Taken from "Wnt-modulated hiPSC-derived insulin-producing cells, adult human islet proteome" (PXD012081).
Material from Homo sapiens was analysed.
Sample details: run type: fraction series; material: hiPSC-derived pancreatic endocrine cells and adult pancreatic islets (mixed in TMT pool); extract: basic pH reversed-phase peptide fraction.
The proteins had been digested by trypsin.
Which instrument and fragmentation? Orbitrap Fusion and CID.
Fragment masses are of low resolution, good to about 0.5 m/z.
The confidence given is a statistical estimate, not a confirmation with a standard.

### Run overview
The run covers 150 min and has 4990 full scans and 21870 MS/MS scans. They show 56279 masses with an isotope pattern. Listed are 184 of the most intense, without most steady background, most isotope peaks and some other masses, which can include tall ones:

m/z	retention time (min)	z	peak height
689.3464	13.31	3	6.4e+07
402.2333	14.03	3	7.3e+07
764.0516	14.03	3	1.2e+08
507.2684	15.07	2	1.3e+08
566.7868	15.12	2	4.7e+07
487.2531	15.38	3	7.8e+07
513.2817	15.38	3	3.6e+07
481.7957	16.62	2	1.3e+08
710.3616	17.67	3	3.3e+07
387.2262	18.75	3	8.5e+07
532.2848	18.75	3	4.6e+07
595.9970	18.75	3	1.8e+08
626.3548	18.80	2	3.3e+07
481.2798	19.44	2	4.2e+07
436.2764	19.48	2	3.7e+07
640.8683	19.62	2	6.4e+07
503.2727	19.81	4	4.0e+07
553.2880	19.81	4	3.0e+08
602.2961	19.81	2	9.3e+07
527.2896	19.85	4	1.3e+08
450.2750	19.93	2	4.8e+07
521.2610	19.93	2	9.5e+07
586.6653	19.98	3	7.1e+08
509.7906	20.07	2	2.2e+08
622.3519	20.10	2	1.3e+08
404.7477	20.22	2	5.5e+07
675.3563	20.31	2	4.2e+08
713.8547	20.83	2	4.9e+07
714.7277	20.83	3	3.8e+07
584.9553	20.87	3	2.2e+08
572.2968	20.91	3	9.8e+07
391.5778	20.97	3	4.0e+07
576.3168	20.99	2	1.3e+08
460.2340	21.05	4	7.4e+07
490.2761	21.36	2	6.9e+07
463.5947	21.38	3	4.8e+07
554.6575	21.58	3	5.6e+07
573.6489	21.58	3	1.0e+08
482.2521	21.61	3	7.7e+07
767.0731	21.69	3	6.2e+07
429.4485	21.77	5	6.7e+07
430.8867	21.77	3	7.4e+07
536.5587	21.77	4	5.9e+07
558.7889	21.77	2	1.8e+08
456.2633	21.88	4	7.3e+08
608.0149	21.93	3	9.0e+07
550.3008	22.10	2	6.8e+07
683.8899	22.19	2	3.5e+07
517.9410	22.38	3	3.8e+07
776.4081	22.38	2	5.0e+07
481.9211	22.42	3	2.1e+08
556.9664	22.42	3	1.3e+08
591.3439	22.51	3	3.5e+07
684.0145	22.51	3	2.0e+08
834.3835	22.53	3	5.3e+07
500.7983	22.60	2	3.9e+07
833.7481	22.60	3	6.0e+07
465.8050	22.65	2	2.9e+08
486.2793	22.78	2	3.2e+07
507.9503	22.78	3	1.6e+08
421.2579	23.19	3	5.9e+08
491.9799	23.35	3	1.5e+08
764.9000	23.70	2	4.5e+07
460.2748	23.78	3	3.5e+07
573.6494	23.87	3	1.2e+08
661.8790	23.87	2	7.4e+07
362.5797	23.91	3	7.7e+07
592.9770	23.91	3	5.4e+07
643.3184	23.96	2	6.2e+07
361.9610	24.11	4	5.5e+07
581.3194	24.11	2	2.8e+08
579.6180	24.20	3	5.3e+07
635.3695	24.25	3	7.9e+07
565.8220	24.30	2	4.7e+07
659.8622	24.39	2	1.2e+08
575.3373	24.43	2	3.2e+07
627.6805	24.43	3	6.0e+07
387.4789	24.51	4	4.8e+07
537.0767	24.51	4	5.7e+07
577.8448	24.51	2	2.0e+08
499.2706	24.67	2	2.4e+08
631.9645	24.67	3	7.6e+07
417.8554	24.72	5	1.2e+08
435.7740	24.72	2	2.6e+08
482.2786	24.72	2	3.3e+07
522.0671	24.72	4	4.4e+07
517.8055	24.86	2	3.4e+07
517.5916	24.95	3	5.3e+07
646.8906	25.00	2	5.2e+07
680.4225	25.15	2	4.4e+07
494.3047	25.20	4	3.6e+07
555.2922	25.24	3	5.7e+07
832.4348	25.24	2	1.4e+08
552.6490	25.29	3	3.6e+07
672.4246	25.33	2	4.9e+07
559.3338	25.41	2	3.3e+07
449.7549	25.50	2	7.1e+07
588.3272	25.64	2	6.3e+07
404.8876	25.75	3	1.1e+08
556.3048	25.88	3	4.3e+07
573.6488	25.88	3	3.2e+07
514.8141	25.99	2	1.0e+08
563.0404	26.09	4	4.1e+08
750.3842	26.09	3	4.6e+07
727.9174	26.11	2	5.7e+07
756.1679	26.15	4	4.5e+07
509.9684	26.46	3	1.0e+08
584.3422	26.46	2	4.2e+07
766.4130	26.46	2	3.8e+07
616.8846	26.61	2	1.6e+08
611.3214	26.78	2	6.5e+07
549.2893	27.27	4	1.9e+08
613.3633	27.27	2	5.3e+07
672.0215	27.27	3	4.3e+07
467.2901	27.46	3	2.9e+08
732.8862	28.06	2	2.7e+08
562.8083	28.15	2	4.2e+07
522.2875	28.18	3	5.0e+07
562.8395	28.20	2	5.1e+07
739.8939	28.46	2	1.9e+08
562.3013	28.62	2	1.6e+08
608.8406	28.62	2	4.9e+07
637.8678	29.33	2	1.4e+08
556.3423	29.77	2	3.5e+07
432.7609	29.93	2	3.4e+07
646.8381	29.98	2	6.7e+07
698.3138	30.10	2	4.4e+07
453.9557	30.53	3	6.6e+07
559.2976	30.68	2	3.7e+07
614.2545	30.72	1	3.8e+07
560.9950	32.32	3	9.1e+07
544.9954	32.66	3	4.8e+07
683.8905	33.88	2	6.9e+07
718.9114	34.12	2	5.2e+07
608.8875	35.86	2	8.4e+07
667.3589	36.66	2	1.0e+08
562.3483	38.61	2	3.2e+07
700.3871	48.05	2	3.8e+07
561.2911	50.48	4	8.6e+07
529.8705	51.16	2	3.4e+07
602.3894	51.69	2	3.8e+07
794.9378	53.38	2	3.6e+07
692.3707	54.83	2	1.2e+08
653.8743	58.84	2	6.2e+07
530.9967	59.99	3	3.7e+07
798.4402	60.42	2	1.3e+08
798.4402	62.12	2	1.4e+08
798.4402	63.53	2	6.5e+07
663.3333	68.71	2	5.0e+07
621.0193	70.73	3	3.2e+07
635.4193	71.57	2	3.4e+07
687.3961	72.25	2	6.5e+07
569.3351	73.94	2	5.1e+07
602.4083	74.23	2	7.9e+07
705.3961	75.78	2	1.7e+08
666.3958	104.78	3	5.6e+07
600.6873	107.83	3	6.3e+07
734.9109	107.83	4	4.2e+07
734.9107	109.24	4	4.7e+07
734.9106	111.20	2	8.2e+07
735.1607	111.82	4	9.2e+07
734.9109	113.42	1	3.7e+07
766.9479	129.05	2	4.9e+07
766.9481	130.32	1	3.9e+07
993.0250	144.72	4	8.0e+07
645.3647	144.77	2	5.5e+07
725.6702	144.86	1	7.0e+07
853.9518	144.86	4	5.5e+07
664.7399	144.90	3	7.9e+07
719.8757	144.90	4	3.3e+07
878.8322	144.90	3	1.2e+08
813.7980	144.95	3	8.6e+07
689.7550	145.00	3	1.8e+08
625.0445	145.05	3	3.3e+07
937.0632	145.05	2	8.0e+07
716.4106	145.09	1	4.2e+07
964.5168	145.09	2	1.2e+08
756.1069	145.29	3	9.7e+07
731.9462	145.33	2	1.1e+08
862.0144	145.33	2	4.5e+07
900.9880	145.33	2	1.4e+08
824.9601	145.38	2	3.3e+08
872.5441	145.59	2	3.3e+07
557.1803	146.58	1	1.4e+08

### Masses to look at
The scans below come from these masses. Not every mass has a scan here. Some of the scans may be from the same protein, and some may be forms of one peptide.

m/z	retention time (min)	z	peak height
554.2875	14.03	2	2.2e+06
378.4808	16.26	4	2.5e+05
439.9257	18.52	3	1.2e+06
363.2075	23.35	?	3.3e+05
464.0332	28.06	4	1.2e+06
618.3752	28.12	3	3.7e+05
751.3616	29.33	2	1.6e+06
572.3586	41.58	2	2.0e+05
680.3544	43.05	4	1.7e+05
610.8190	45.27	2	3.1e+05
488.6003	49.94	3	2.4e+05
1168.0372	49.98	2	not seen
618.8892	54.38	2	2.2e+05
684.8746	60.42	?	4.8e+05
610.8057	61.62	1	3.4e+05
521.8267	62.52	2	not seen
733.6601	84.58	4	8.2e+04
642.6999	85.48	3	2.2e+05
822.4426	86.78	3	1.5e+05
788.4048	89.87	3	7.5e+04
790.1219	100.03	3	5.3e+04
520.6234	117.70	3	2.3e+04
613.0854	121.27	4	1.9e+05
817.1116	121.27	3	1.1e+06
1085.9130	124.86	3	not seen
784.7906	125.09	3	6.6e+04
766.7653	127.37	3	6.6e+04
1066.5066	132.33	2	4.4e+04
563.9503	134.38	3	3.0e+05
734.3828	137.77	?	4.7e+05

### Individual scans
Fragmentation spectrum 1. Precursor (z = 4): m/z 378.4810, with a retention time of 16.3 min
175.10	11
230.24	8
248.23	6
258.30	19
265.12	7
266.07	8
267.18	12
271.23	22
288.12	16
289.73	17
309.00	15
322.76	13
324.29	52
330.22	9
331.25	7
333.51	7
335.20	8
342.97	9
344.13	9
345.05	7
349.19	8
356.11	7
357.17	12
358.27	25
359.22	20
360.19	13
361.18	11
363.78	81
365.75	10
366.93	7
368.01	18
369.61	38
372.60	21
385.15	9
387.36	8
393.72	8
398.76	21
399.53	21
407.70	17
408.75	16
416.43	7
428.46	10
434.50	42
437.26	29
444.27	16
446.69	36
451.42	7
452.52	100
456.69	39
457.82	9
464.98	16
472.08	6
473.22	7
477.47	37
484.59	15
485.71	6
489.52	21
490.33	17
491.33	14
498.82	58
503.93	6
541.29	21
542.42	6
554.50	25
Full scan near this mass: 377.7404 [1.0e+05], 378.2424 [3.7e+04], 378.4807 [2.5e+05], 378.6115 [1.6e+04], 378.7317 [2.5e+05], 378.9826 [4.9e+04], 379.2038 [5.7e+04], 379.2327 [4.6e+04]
Assignment: [+229.1629]-EREAVRPGVLR [99%]
Source protein: 2-aminoethanethiol dioxygenase (ADO, Q96SZ5)
Fragment annotation:
498.82 → y(9) 2+
324.29 → b(6) 3+
434.50 → y(8) 2+
271.23 → y(5) 2+ or y(2)-NH3
541.29 → y(5)
398.76 → y(7) 2+ or b(5)-H2O 2+
258.30 → b(2) 2+
407.70 → b(5) 2+
288.12 → y(2)
444.27 → y(4)
175.10 → y(1)
387.36 → y(3)
542.42 → y(5) iso1

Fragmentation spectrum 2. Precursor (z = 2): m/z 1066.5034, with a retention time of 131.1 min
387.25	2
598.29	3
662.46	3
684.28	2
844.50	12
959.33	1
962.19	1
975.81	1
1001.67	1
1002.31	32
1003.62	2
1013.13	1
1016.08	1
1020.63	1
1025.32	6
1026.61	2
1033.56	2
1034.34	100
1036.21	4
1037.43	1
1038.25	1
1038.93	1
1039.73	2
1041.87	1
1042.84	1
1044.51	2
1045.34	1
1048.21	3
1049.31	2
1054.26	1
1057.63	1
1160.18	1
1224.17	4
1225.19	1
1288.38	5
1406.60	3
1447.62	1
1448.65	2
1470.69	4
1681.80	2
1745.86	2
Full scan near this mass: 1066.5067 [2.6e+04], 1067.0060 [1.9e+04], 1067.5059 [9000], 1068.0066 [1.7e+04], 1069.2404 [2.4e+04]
Assignment: [+229.1629]-GM[+15.9949]LDM[+15.9949]C[+57.0215]GFDTGALDVIR [90%]
Source protein: RNA-binding protein RO60 (RO60, P10155)
Fragment annotation:
844.50 → y(8)
1288.38 → b(9)
1470.69 → y(13)
598.29 → y(5)-NH3
1745.86 → b(14)
1026.61 → b(7)
387.25 → y(3)

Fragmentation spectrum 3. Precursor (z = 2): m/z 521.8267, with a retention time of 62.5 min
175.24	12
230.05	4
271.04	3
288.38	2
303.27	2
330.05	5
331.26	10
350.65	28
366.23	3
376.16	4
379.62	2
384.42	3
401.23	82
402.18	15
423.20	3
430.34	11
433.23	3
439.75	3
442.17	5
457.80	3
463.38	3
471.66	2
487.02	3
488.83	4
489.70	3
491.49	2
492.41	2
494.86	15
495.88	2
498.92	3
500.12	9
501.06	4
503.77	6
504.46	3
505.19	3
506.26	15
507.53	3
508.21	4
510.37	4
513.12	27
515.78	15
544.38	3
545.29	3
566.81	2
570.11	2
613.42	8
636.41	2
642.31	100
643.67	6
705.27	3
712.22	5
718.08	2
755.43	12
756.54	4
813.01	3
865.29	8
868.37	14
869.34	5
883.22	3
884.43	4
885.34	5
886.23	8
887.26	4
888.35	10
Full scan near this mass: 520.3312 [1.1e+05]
Assignment: [+229.1629]-TVLVPER [60%]; alternatively none of these [40%]
Source protein: 25-hydroxyvitamin D-1 alpha hydroxylase, mitochondrial (CYP27B1, O15528), if the peptide is right
Fragment annotation:
642.31 → b(4)
401.23 → y(3)
513.12 → precursor-H2O 2+
868.37 → b(6)
175.24 → y(1)
430.34 → b(2)
331.26 → b(1)
500.12 → y(4)
613.42 → y(5)
869.34 → b(6) iso1
501.06 → y(4) iso1
303.27 → a(1)

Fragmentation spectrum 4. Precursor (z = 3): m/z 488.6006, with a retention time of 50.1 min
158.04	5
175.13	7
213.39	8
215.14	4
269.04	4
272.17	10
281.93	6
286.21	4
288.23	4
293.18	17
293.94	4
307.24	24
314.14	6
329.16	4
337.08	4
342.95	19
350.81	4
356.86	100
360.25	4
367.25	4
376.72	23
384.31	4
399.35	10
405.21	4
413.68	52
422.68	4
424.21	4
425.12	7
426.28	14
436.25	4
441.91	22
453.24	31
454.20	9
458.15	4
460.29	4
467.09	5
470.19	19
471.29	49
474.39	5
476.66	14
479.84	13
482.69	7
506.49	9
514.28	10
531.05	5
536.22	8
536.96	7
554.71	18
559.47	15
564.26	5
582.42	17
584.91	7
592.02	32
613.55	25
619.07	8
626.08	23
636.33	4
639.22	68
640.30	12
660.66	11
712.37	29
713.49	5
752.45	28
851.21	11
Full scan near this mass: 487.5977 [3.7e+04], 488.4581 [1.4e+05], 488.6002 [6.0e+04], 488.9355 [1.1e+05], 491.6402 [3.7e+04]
Assignment: [+229.1629]-HFVVLGEYDR [99%]
Source protein: Chymotrypsin-like protease CTRL-1 (CTRL, P40313)
Fragment annotation:
356.86 → b(4) 2+
639.22 → y(5)
413.68 → b(5) 2+
453.24 → y(3)
712.37 → b(4)
752.45 → y(6)
613.55 → b(3)
307.24 → b(3) 2+
376.72 → y(6) 2+
441.91 → b(6) 2+
582.42 → y(4)
426.28 → y(7) 2+
640.30 → y(5) iso1
514.28 → b(2)
272.17 → y(2)-H2O
506.49 → b(7) 2+
454.20 → y(3) iso1
175.13 → y(1)
564.26 → y(4)-H2O
713.49 → b(4) iso1
367.25 → b(1)
436.25 → y(3)-NH3

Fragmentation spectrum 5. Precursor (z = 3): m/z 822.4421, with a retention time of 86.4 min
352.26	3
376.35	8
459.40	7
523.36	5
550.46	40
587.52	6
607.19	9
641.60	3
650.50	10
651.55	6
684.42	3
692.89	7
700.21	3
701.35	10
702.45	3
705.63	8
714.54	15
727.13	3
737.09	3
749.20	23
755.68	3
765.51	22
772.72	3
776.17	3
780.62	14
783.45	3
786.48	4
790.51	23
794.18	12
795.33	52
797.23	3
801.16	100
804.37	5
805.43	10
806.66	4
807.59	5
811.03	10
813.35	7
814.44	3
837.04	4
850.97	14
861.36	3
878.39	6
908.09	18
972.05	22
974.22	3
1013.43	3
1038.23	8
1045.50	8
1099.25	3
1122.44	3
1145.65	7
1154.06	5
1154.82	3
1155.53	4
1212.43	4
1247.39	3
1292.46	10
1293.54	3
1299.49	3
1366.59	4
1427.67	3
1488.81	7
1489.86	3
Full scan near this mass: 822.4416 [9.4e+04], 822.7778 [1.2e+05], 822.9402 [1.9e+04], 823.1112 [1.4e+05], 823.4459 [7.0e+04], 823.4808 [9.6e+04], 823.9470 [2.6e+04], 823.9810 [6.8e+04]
Assignment: [+229.1629]-K[+229.1629]FSYDLSQC[+57.0215]INQM[+15.9949]K[+229.1629] [99%]
Source protein: Golgi membrane protein 1 (GOLM1, Q8NBJ4)
Fragment annotation:
550.46 → b(5) 2+
765.51 → y(4)
972.05 → b(12) 2+
908.09 → b(11) 2+
714.54 → b(8) 2+
850.97 → b(10) 2+
794.18 → b(9) 2+
650.50 → b(7) 2+
607.19 → b(6) 2+
705.63 → b(8)-H2O 2+
1045.50 → b(13) 2+
376.35 → y(1)
587.52 → b(1)
523.36 → y(2)

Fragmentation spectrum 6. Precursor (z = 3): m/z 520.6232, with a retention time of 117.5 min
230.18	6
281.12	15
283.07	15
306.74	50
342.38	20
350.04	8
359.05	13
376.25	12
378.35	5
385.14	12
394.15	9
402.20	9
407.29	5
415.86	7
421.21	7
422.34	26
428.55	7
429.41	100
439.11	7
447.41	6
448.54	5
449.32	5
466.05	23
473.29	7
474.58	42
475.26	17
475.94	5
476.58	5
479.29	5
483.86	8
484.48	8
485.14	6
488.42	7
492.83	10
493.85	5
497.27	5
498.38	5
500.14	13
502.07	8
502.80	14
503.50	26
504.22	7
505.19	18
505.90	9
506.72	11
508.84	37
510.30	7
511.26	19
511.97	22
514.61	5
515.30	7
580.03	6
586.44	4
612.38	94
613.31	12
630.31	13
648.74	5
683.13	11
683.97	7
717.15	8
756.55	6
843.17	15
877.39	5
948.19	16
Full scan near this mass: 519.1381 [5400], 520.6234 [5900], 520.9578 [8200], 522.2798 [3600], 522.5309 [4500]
Assignment: [+229.1629]-LWTSC[+57.0215]APLNIR [99%]
Source protein: Influenza virus NS1A-binding protein (IVNS1ABP, Q9Y6Y0)
Fragment annotation:
612.38 → y(5)
306.74 → y(5) 2+
474.58 → b(6) 2+
422.34 → y(7) 2+
342.38 → y(6) 2+
511.26 → b(2)-H2O
948.19 → b(6)
843.17 → y(7)
630.31 → b(3)
613.31 → y(5) iso1
385.14 → y(3)-NH3
683.13 → y(6)
402.20 → y(3)
717.15 → b(4)
439.11 → b(5) 2+
515.30 → y(4)
877.39 → b(5)
497.27 → y(4)-H2O

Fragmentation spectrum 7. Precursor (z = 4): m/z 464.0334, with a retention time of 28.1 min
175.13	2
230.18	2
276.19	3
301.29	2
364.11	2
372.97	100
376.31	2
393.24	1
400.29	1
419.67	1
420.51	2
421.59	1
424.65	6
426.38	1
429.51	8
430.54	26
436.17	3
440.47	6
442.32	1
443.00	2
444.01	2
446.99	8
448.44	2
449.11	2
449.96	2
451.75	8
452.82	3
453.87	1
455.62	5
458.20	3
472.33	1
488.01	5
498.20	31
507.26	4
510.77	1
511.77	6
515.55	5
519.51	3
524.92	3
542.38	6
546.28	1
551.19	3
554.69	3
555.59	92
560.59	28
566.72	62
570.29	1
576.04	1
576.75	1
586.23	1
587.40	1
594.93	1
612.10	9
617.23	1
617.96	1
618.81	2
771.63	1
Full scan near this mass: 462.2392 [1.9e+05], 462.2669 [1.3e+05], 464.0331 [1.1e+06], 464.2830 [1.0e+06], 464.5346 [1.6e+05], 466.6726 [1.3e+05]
Assignment: [+229.1629]-YK[+229.1629]EDDLVK[+229.1629]R [98%]
Source protein: Mechanosensitive cation channel TMEM63B (TMEM63B, Q5T3F8)
Fragment annotation:
372.97 → y(4) 2+
555.59 → b(5) 2+
498.20 → b(4) 2+
560.59 → b(8) 3+
430.54 → y(5) 2+
612.10 → b(6) 2+
175.13 → y(1)

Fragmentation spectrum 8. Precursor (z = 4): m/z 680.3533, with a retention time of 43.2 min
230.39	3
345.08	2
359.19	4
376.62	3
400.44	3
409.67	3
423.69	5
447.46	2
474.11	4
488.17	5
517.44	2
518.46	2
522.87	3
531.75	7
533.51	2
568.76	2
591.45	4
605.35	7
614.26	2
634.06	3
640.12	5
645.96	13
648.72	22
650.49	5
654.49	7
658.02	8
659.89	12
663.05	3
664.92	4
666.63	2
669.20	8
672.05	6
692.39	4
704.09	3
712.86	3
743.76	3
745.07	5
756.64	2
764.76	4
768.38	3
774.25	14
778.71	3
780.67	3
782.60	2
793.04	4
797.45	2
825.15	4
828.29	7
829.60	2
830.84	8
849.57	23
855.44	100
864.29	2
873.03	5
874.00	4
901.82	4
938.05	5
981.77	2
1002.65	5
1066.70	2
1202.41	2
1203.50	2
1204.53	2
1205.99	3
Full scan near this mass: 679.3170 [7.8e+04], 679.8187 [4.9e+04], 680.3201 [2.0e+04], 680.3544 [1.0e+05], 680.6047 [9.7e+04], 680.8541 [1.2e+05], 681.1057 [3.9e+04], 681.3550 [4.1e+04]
Assignment: [+229.1629]-K[+229.1629]EEESFQSC[+57.0215]AFC[+57.0215]K[+229.1629]PQR [99%]
Source protein: Gremlin-2 (GREM2, Q9H772)
Fragment annotation:
648.72 → y(8) 2+
659.89 → b(7)-H2O 2+
669.20 → b(7) 2+
873.03 → y(12) 2+
1066.70 → y(15) 2+
829.60 → y(11) 2+

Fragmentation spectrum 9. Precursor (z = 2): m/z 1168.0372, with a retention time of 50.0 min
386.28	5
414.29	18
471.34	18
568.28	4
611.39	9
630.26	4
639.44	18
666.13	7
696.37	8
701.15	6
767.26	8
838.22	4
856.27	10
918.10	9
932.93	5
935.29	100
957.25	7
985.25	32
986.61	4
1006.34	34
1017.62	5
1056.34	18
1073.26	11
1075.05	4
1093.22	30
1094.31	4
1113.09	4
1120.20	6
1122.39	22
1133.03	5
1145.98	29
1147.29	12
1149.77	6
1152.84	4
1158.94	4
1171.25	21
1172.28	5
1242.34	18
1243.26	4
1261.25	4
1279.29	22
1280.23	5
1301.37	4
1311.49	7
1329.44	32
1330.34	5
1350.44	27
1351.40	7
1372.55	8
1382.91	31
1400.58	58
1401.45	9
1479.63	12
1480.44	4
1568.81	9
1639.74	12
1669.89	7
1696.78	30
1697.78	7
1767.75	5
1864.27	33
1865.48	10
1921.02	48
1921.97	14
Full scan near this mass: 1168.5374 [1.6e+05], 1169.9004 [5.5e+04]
Assignment: [+229.1629]-ALGPAGC[+57.0215]EADASAPATC[+57.0215]AEMR [99%]
Source protein: Agrin (AGRN, O00468)
Fragment annotation:
935.29 → y(8)
1400.58 → b(13)
1006.34 → y(9)
1864.27 → y(18)
1329.44 → b(12)
985.25 → b(8)
1093.22 → y(10)
1696.78 → y(16)
1350.44 → y(13)
1279.29 → y(12)
1171.25 → b(10)
414.29 → b(2)
471.34 → b(3)
639.44 → b(5)
1242.34 → b(11)
1056.34 → b(9)
1147.29 → y(11)-NH3
1479.63 → y(14) or b(14)-H2O
1639.74 → y(15)
856.27 → b(7)
611.39 → a(5)
1568.81 → b(15)
1401.45 → b(13) iso1
767.26 → y(6)
1372.55 → a(13)
696.37 → b(6)
666.13 → y(5)
957.25 → a(8)
1697.78 → y(16) iso1
1669.89 → b(16)
1351.40 → y(13) iso1
1311.49 → b(12)-H2O
1330.34 → b(12) iso1
932.93 → y(18) 2+
386.28 → a(2)
1767.75 → y(17)
1172.28 → b(10) iso1
1280.23 → y(12) iso1
1158.94 → precursor-H2O 2+
1243.26 → b(11) iso1
1094.31 → y(10) iso1
568.28 → b(4)

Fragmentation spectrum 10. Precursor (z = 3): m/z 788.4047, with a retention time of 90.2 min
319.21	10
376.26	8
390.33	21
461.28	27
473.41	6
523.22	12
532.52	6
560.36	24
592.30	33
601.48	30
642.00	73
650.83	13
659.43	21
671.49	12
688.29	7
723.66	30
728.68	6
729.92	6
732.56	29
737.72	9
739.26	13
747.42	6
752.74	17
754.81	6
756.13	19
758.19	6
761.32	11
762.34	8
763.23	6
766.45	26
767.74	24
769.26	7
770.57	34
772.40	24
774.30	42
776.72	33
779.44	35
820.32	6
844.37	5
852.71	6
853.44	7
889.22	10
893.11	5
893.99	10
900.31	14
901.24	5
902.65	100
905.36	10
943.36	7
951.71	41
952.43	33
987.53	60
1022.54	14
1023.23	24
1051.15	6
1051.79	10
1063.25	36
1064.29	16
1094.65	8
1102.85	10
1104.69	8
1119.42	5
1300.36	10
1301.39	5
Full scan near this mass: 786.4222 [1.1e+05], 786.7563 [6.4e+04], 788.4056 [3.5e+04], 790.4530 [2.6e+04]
Assignment: [+229.1629]-GPSGC[+57.0215]SGGPNTVYLQVVAAGSR [90%]
Source protein: Zinc phosphodiesterase ELAC protein 2 (ELAC2, Q9BQ52)
Fragment annotation:
902.65 → b(16) 2+
642.00 → b(12)-H2O 2+
987.53 → b(18) 2+
952.43 → b(17) 2+
592.30 → b(11)-H2O 2+
601.48 → b(11) 2+
723.66 → b(13)-H2O 2+
732.56 → b(13) 2+
461.28 → y(5)
766.45 → y(15) 2+
560.36 → y(6)
1023.23 → b(19) 2+
659.43 → y(7)
390.33 → y(4)
650.83 → b(12) 2+
319.21 → y(3)
1051.79 → b(20) 2+
688.29 → b(5)
532.52 → y(10) 2+
747.42 → a(6)

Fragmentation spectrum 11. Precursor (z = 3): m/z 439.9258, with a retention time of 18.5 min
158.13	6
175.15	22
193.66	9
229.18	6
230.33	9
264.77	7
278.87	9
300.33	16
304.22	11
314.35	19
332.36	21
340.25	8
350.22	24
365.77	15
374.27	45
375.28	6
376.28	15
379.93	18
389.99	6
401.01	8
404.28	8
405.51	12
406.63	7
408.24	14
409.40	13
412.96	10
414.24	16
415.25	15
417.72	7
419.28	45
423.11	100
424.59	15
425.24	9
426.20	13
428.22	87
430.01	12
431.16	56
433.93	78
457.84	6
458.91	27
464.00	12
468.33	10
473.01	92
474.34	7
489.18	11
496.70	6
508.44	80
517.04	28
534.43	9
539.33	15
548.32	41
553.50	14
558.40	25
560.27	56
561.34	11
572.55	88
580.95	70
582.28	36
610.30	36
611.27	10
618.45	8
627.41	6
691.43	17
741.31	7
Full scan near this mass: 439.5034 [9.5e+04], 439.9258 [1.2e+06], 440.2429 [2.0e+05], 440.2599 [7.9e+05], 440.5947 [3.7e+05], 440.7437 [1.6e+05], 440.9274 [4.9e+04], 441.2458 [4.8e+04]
Assignment: [+229.1629]-RVAAMSVAQR [99%]
Source protein: ATP-dependent RNA helicase DHX15 (DHX15, O43143)
Fragment annotation:
423.11 → b(6) 2+
473.01 → b(7) 2+
572.55 → b(9) 2+
508.44 → b(8) 2+
433.93 → precursor-H2O 3+
560.27 → y(5)
374.27 → y(3)
175.15 → y(1)
314.35 → b(4) 2+
379.93 → b(5) 2+
691.43 → y(6)
539.33 → b(3)-NH3
561.34 → y(5) iso1
468.33 → b(2)-NH3
193.66 → b(1) 2+
278.87 → b(3) 2+
158.13 → y(1)-NH3
375.28 → y(3) iso1
457.84 → y(9)-H2O 2+
627.41 → b(4)

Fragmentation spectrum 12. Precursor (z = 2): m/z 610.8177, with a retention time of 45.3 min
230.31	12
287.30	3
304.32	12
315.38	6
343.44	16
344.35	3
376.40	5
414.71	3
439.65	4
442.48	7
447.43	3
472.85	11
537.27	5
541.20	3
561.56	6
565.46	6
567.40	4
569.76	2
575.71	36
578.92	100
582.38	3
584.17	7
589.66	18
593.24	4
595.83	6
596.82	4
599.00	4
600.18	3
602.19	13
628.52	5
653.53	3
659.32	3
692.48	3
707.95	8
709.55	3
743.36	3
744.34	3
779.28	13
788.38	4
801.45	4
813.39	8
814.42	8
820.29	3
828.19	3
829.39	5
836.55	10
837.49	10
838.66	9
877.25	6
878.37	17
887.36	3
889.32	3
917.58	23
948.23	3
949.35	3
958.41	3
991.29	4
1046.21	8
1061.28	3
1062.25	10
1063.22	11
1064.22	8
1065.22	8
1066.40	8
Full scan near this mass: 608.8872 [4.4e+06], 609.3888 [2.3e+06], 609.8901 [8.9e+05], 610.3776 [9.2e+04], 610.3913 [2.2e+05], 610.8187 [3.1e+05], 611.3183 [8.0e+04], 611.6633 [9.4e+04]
Assignment: [+229.1629]-LVWC[+57.0215]EER [99%]
Source protein: BLOC-2 complex member HPS6 (HPS6, Q86YV9)
Fragment annotation:
917.58 → b(5)
878.37 → y(6)
343.44 → b(1)
602.19 → precursor-H2O 2+
779.28 → y(5)
304.32 → y(2)
442.48 → b(2)
315.38 → a(1)
628.52 → b(3)
788.38 → b(4)
593.24 → y(4)
287.30 → y(2)-NH3

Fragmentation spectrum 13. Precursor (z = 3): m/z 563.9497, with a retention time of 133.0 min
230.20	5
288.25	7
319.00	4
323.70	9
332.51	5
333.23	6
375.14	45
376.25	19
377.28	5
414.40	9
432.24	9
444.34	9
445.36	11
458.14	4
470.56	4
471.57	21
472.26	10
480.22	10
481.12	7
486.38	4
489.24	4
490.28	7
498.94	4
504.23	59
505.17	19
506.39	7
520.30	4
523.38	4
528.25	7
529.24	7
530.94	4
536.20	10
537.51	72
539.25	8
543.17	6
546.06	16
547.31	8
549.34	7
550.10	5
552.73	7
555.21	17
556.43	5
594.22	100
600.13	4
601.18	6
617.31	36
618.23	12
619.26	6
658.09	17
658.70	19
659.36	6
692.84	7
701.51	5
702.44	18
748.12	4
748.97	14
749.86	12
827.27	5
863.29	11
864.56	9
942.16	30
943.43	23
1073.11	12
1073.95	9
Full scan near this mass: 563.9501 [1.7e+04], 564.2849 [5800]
Assignment: [+229.1629]-SYSPYDMLESIR [99%]
Source protein: Annexin A2 (ANXA2, P07355) (or a close relative)
Fragment annotation:
594.22 → b(8) 2+
537.51 → b(7) 2+
504.23 → y(4)
375.14 → y(3)
617.31 → y(5)
471.57 → b(6) 2+
658.70 → b(9) 2+
505.17 → y(4) iso1
618.23 → y(5) iso1
863.29 → y(7)
480.22 → b(2)
432.24 → y(7) 2+
539.25 → a(3)
288.25 → y(2)
692.84 → b(10)-H2O 2+
528.25 → b(7)-H2O 2+
827.27 → b(5)

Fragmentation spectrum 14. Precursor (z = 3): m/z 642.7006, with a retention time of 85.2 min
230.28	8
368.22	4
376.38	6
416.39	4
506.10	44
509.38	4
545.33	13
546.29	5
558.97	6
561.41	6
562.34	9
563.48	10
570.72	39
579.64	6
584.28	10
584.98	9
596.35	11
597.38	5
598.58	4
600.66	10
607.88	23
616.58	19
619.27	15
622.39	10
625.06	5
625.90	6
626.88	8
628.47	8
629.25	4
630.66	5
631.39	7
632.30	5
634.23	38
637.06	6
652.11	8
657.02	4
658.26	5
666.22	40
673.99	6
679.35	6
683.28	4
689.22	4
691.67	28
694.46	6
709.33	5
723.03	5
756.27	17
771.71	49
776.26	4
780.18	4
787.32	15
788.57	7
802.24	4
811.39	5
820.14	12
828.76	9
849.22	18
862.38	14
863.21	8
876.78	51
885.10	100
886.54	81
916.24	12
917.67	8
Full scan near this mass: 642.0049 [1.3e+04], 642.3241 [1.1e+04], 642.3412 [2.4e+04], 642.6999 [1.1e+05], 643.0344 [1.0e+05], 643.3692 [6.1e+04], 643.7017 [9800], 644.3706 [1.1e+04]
Assignment: [+229.1629]-WELEEGK[+229.1629]PNPLR [99%]
Source protein: Chromatin remodeling regulator CECR2 (CECR2, Q9BXF3)
Fragment annotation:
876.78 → b(11) 2+
771.71 → b(9) 2+
506.10 → y(7) 2+
666.22 → b(7) 2+
570.72 → y(8) 2+
691.67 → y(10) 2+
756.27 → y(11) 2+
787.32 → b(4)
545.33 → b(2)
820.14 → b(10) 2+
916.24 → b(5)
596.35 → y(5)
597.38 → y(5) iso1
546.29 → b(2) iso1
658.26 → b(3)
416.39 → b(1)
368.22 → y(3)-NH3

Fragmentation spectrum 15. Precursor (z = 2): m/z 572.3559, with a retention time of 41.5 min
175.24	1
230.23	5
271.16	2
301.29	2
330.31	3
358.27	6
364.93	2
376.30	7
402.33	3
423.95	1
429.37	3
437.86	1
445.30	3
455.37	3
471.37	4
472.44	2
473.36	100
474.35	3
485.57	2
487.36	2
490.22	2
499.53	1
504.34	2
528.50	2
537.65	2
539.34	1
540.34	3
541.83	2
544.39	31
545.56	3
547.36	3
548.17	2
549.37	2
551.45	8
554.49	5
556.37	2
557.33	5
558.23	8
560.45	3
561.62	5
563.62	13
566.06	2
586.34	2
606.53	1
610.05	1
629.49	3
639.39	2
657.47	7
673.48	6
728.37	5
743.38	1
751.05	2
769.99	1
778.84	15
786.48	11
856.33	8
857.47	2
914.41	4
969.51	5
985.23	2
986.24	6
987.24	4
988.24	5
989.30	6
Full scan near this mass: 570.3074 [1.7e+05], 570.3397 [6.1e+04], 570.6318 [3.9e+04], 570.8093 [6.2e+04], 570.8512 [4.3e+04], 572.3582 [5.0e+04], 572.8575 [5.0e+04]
Assignment: [+229.1629]-QLSVAQLR [99%]
Source protein: N-acetylated-alpha-linked acidic dipeptidase 2 (NAALAD2, Q9Y3Q0)
Fragment annotation:
563.62 → precursor-H2O 2+
786.48 → y(7)
558.23 → b(3)
856.33 → b(6)
657.47 → b(4)
358.27 → b(1)
673.48 → y(6)
969.51 → b(7)
728.37 → b(5)
471.37 → b(2)
540.34 → b(3)-H2O
330.31 → a(1)
639.39 → b(4)-H2O
857.47 → b(6) iso1

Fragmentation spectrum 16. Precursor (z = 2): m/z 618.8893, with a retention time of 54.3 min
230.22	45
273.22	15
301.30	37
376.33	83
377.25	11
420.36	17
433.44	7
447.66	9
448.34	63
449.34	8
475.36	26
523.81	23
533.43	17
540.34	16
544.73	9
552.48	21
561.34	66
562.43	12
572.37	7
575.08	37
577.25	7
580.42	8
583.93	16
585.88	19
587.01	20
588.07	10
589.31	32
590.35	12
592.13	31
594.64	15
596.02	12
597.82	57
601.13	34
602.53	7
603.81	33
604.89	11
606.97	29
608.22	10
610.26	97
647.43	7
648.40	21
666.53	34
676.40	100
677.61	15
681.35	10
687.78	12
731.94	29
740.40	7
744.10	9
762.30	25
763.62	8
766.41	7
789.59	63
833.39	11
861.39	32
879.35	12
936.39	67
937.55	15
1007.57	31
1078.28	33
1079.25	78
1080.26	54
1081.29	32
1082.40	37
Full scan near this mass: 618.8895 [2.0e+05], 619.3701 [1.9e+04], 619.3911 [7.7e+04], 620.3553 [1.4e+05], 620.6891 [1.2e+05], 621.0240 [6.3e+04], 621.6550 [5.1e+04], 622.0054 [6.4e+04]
Assignment: [+229.1629]-AFISNVK[+229.1629] [99%]
Source protein: Cytoskeleton-associated protein 5 (CKAP5, Q14008)
Fragment annotation:
676.40 → y(4)
610.26 → precursor-H2O 2+
376.33 → y(1)
936.39 → y(6)
561.34 → b(3)
789.59 → y(5)
448.34 → b(2)
301.30 → b(1)
589.31 → y(3)
861.39 → b(6)
475.36 → y(2)
762.30 → b(5)
648.40 → b(4)
420.36 → a(2)
533.43 → a(3)
273.22 → a(1)
937.55 → y(6) iso1
590.35 → y(3) iso1
562.43 → b(3) iso1
377.25 → y(1) iso1
449.34 → b(2) iso1
572.37 → y(3)-NH3

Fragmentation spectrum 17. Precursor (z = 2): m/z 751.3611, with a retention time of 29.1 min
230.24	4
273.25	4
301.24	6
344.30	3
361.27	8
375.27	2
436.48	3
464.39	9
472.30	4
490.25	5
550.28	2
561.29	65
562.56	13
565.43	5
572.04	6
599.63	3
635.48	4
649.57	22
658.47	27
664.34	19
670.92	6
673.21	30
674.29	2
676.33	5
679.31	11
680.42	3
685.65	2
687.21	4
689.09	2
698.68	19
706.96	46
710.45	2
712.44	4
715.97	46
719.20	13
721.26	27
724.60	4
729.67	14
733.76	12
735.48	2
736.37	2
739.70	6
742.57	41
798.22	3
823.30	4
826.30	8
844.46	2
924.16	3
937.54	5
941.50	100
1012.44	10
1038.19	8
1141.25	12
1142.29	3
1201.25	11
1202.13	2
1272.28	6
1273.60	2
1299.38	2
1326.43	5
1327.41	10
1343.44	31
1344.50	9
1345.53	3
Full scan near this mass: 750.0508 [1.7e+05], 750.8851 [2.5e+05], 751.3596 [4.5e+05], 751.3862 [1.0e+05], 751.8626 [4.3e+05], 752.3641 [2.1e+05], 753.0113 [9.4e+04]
Assignment: [+229.1629]-AYTNFDAERDA [99%]
Source protein: Annexin A2 (ANXA2, P07355) (or a close relative)
Fragment annotation:
941.50 → b(6)
561.29 → y(5)
706.96 → b(10) 2+
742.57 → precursor-H2O 2+
649.57 → b(9) 2+
1141.25 → b(8)
679.31 → b(4)
1201.25 → y(10)
1012.44 → b(7)
464.39 → b(2)
361.27 → y(3)
1038.19 → y(9)
826.30 → b(5)
301.24 → b(1)
937.54 → y(8)
490.25 → y(4)
676.33 → y(6)
565.43 → b(3)
472.30 → y(4)-H2O
273.25 → a(1)
823.30 → y(7)
1142.29 → b(8) iso1
680.42 → b(4) iso1
1202.13 → y(10) iso1

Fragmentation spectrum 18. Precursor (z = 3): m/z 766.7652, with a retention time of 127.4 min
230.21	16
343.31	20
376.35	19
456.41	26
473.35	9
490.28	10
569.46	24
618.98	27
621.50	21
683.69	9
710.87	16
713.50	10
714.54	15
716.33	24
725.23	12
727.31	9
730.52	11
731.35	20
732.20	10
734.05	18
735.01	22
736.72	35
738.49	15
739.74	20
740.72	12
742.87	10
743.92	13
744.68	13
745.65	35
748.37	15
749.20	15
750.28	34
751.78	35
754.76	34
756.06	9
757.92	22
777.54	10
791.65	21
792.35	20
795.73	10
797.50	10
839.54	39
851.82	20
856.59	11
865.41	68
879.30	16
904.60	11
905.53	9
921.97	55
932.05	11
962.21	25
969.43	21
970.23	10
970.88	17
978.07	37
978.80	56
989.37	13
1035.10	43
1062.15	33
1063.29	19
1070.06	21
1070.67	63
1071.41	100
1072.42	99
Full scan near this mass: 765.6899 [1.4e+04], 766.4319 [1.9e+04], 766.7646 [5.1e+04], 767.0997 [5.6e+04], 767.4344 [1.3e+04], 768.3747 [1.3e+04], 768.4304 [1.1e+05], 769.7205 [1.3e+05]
Assignment: [+229.1629]-ILLFGC[+57.0215]EK[+229.1629]EEMNK[+229.1629] [99%]
Source protein: Golgin subfamily A member 4 (GOLGA4, Q13439)
Fragment annotation:
865.41 → y(10) 2+
978.80 → y(12) 2+
921.97 → y(11) 2+
839.54 → b(10) 2+
750.28 → y(4)
618.98 → y(6) 2+
962.21 → b(12) 2+
569.46 → b(3)
716.33 → b(4)
343.31 → b(1)
376.35 → y(1)
879.30 → y(5)
490.28 → y(2)
683.69 → y(7) 2+

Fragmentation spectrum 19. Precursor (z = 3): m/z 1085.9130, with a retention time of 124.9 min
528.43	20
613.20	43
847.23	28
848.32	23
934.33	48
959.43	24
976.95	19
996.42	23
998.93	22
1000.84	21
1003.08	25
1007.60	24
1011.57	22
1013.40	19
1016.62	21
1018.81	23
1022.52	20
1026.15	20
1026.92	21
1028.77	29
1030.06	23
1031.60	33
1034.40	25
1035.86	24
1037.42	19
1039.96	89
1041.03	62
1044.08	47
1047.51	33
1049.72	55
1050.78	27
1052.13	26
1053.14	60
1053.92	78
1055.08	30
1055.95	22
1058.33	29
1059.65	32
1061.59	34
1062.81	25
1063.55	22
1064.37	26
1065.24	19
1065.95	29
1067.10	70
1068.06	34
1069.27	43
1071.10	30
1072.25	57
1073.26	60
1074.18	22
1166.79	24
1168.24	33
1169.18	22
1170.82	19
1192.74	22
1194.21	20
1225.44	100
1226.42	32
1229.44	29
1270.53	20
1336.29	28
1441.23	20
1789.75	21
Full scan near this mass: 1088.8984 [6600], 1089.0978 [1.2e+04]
Assignment: [+229.1629]-GLQGPGLGYPTSSTEDLQPGHSSASLIK[+229.1629] [90%]
Source protein: UPF0606 protein KIAA1549 (KIAA1549, Q9HCM3)
Fragment annotation:
1225.44 → y(10)
1072.25 → b(9)
934.33 → y(7)
1044.08 → y(18) 2+
613.20 → y(10) 2+
1226.42 → y(10) iso1
1336.29 → y(24) 2+
847.23 → y(6)
1064.37 → b(19) 2+
1789.75 → b(16)
1270.53 → b(11)

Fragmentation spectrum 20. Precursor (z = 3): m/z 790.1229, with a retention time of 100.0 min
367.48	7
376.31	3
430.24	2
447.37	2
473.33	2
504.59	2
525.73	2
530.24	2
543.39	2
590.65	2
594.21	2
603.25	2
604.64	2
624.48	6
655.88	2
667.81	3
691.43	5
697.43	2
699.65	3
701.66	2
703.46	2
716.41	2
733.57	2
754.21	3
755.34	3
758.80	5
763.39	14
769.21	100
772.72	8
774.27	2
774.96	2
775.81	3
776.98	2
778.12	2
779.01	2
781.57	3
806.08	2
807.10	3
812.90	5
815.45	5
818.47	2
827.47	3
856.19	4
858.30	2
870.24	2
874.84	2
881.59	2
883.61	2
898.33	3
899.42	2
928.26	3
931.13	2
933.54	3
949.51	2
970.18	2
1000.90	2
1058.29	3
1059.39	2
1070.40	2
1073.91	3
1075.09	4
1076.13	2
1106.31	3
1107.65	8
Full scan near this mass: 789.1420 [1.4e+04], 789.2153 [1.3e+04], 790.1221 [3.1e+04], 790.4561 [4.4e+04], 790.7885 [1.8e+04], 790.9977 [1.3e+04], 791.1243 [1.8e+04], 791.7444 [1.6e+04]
Assignment: [+229.1629]-TVLSNNLSPFAM[+15.9949]DK[+229.1629]K[+229.1629] [90%]
Source protein: Histone acetyltransferase p300 (EP300, Q09472)
Fragment annotation:
376.31 → y(1)
430.24 → b(2)
655.88 → y(7) 2+
818.47 → b(13) 2+

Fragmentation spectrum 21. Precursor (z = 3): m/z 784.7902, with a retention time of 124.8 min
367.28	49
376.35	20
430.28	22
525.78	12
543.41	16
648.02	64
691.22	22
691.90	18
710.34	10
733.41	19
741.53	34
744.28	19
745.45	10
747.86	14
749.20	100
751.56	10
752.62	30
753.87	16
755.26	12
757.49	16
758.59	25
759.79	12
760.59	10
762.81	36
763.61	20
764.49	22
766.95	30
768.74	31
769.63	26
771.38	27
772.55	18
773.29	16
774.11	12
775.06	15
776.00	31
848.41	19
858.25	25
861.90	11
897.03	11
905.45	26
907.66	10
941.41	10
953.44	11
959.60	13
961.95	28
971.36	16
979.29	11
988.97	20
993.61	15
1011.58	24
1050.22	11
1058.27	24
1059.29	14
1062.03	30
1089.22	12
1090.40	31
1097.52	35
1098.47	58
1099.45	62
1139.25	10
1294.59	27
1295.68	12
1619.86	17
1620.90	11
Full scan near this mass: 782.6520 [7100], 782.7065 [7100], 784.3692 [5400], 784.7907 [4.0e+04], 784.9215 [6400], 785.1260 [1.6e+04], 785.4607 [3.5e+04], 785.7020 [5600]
Compared with scan 20, this peptide measures about 16.00 Da lighter. The peaks in common include scan 20's b(2) and y(1). Moved by the same mass, divided by the ion's charge: scan 20's y(7) 2+ to 648.02.
Assignment: [+229.1629]-TVLSNNLSPFAMDK[+229.1629]K[+229.1629] [99%]
Source protein: Histone acetyltransferase p300 (EP300, Q09472)
Fragment annotation:
648.02 → y(7) 2+
367.28 → y(2) 2+
752.62 → b(12) 2+
961.95 → y(13) 2+
1294.59 → y(7)
905.45 → y(12) 2+
858.25 → b(6)
1011.58 → y(14) 2+
1058.27 → b(8)
430.28 → b(2)
691.22 → y(8) 2+
988.97 → b(14) 2+
376.35 → y(1)
733.41 → y(2)
848.41 → y(3)
744.28 → b(5)
1619.86 → b(13)
971.36 → b(7)
747.86 → y(9) 2+
1059.29 → b(8) iso1
525.78 → y(5) 2+
1295.68 → y(7) iso1
979.29 → y(4)
861.90 → y(11) 2+
1620.90 → b(13) iso1
745.45 → b(5) iso1

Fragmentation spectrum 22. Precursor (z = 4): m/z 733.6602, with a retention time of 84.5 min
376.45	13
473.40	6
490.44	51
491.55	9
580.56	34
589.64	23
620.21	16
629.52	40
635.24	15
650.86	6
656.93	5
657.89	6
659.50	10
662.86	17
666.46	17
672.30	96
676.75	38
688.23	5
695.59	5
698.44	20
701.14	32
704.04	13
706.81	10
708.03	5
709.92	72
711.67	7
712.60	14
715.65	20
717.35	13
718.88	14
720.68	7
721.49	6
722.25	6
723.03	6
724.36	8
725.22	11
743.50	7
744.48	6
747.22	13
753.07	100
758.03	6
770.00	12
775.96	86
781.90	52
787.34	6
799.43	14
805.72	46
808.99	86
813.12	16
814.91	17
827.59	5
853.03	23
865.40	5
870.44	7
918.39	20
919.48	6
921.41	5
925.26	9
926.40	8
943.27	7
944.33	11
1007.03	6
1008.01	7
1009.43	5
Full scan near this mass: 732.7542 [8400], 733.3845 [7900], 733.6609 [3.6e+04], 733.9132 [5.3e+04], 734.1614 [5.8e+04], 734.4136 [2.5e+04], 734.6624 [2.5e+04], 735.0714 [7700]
Assignment: [+229.1629]-EQLDK[+229.1629]IQSSHNFQLESVNK[+229.1629] [99%]
Source protein: Golgi membrane protein 1 (GOLM1, Q8NBJ4)
Fragment annotation:
753.07 → b(15) 3+
672.30 → b(13) 3+
490.44 → y(2)
805.72 → y(5)
676.75 → y(4)
580.56 → b(11) 3+
701.14 → b(8) 2+
589.64 → y(3)
715.65 → b(4)
813.12 → b(10) 2+
376.45 → y(1)
491.55 → y(2) iso1
1008.01 → b(13) 2+
870.44 → b(11) 2+
723.03 → y(10) 2+

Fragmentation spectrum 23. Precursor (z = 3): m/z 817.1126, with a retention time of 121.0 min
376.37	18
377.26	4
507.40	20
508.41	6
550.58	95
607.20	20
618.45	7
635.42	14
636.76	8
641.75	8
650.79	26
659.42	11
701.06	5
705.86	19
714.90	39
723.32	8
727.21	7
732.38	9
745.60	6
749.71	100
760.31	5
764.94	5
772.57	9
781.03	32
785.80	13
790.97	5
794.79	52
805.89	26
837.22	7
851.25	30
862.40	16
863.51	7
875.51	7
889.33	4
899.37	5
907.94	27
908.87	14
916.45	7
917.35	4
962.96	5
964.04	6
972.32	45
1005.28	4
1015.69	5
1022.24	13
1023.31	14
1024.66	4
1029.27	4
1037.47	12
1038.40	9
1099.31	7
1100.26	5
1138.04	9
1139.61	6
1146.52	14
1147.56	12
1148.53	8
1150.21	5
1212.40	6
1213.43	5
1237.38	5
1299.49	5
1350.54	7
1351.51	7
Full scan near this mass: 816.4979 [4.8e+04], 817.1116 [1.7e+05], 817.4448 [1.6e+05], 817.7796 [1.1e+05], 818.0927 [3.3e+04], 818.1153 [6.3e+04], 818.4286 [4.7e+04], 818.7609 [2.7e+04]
Compared with scan 5, this peptide measures about 15.99 Da lighter. Recurring here: scan 5's b(5) 2+, b(6) 2+, b(7) 2+, b(10) 2+, b(11) 2+, b(12) 2+ and y(1). Shifted by that mass, divided by the ion's charge: that scan's b(13) 2+ to 1037.47, y(2) to 507.40, y(4) to 749.71.
Assignment: [+229.1629]-K[+229.1629]FSYDLSQC[+57.0215]INQMK[+229.1629] [99%]
Source protein: Golgi membrane protein 1 (GOLM1, Q8NBJ4)
Fragment annotation:
749.71 → y(4)
550.58 → b(5) 2+
794.79 → b(9) 2+
972.32 → b(12) 2+
851.25 → b(10) 2+
907.94 → b(11) 2+
650.79 → b(7) 2+
607.20 → b(6) 2+
507.40 → y(2)
705.86 → b(8)-H2O 2+ or b(8)-NH3 2+
376.37 → y(1)
862.40 → y(5)
635.42 → y(3)
1037.47 → b(13) 2+
732.38 → y(4)-NH3
863.51 → y(5) iso1
618.45 → y(3)-NH3
508.41 → y(2) iso1
377.26 → y(1) iso1

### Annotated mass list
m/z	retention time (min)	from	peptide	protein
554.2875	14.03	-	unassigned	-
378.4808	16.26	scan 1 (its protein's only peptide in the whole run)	[+229.1629]-EREAVRPGVLR	ADO (rests on one peptide)
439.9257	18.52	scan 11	[+229.1629]-RVAAMSVAQR	DHX15
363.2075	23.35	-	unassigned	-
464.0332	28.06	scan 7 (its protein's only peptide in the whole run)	[+229.1629]-YK[+229.1629]EDDLVK[+229.1629]R	TMEM63B (rests on one peptide)
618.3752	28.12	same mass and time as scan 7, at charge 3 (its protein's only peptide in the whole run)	[+229.1629]-YK[+229.1629]EDDLVK[+229.1629]R	TMEM63B (rests on one peptide)
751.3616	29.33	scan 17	[+229.1629]-AYTNFDAERDA	ANXA2 (or a close relative)
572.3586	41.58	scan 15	[+229.1629]-QLSVAQLR	NAALAD2
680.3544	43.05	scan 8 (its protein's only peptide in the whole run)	[+229.1629]-K[+229.1629]EEESFQSC[+57.0215]AFC[+57.0215]K[+229.1629]PQR	GREM2 (rests on one peptide)
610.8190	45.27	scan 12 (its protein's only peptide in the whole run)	[+229.1629]-LVWC[+57.0215]EER	HPS6 (rests on one peptide)
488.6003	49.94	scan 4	[+229.1629]-HFVVLGEYDR	CTRL
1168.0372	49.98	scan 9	[+229.1629]-ALGPAGC[+57.0215]EADASAPATC[+57.0215]AEMR	AGRN
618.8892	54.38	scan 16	[+229.1629]-AFISNVK[+229.1629]	CKAP5
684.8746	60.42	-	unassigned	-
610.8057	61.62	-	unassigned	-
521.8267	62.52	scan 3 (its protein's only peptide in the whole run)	[+229.1629]-TVLVPER (uncertain)	CYP27B1, if the peptide is right (rests on one peptide)
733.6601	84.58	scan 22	[+229.1629]-EQLDK[+229.1629]IQSSHNFQLESVNK[+229.1629]	GOLM1
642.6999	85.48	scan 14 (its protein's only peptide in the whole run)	[+229.1629]-WELEEGK[+229.1629]PNPLR	CECR2 (rests on one peptide)
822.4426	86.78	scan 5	[+229.1629]-K[+229.1629]FSYDLSQC[+57.0215]INQM[+15.9949]K[+229.1629]	GOLM1
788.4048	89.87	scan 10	[+229.1629]-GPSGC[+57.0215]SGGPNTVYLQVVAAGSR	ELAC2
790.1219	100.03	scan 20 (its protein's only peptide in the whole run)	[+229.1629]-TVLSNNLSPFAM[+15.9949]DK[+229.1629]K[+229.1629]	EP300 (rests on one peptide)
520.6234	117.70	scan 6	[+229.1629]-LWTSC[+57.0215]APLNIR	IVNS1ABP
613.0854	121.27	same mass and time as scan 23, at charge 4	[+229.1629]-K[+229.1629]FSYDLSQC[+57.0215]INQMK[+229.1629]	GOLM1
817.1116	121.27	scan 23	[+229.1629]-K[+229.1629]FSYDLSQC[+57.0215]INQMK[+229.1629]	GOLM1
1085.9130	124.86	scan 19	[+229.1629]-GLQGPGLGYPTSSTEDLQPGHSSASLIK[+229.1629]	KIAA1549
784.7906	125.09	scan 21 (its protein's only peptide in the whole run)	[+229.1629]-TVLSNNLSPFAMDK[+229.1629]K[+229.1629]	EP300 (rests on one peptide)
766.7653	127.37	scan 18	[+229.1629]-ILLFGC[+57.0215]EK[+229.1629]EEMNK[+229.1629]	GOLGA4
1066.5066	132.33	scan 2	[+229.1629]-GM[+15.9949]LDM[+15.9949]C[+57.0215]GFDTGALDVIR	RO60
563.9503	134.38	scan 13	[+229.1629]-SYSPYDMLESIR	ANXA2 (or a close relative)
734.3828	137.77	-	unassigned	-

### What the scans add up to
- Scans 5, 22 and 23: 2 peptides of Golgi membrane protein 1 (GOLM1, Q8NBJ4). These scans cover residues 79-97 and 151-164 of its 401 residues.
- Scans 13 and 17: 2 peptides of Annexin A2 (ANXA2, P07355). These scans cover residues 29-39 and 234-245 of its 339 residues. Each could also come from a close relative.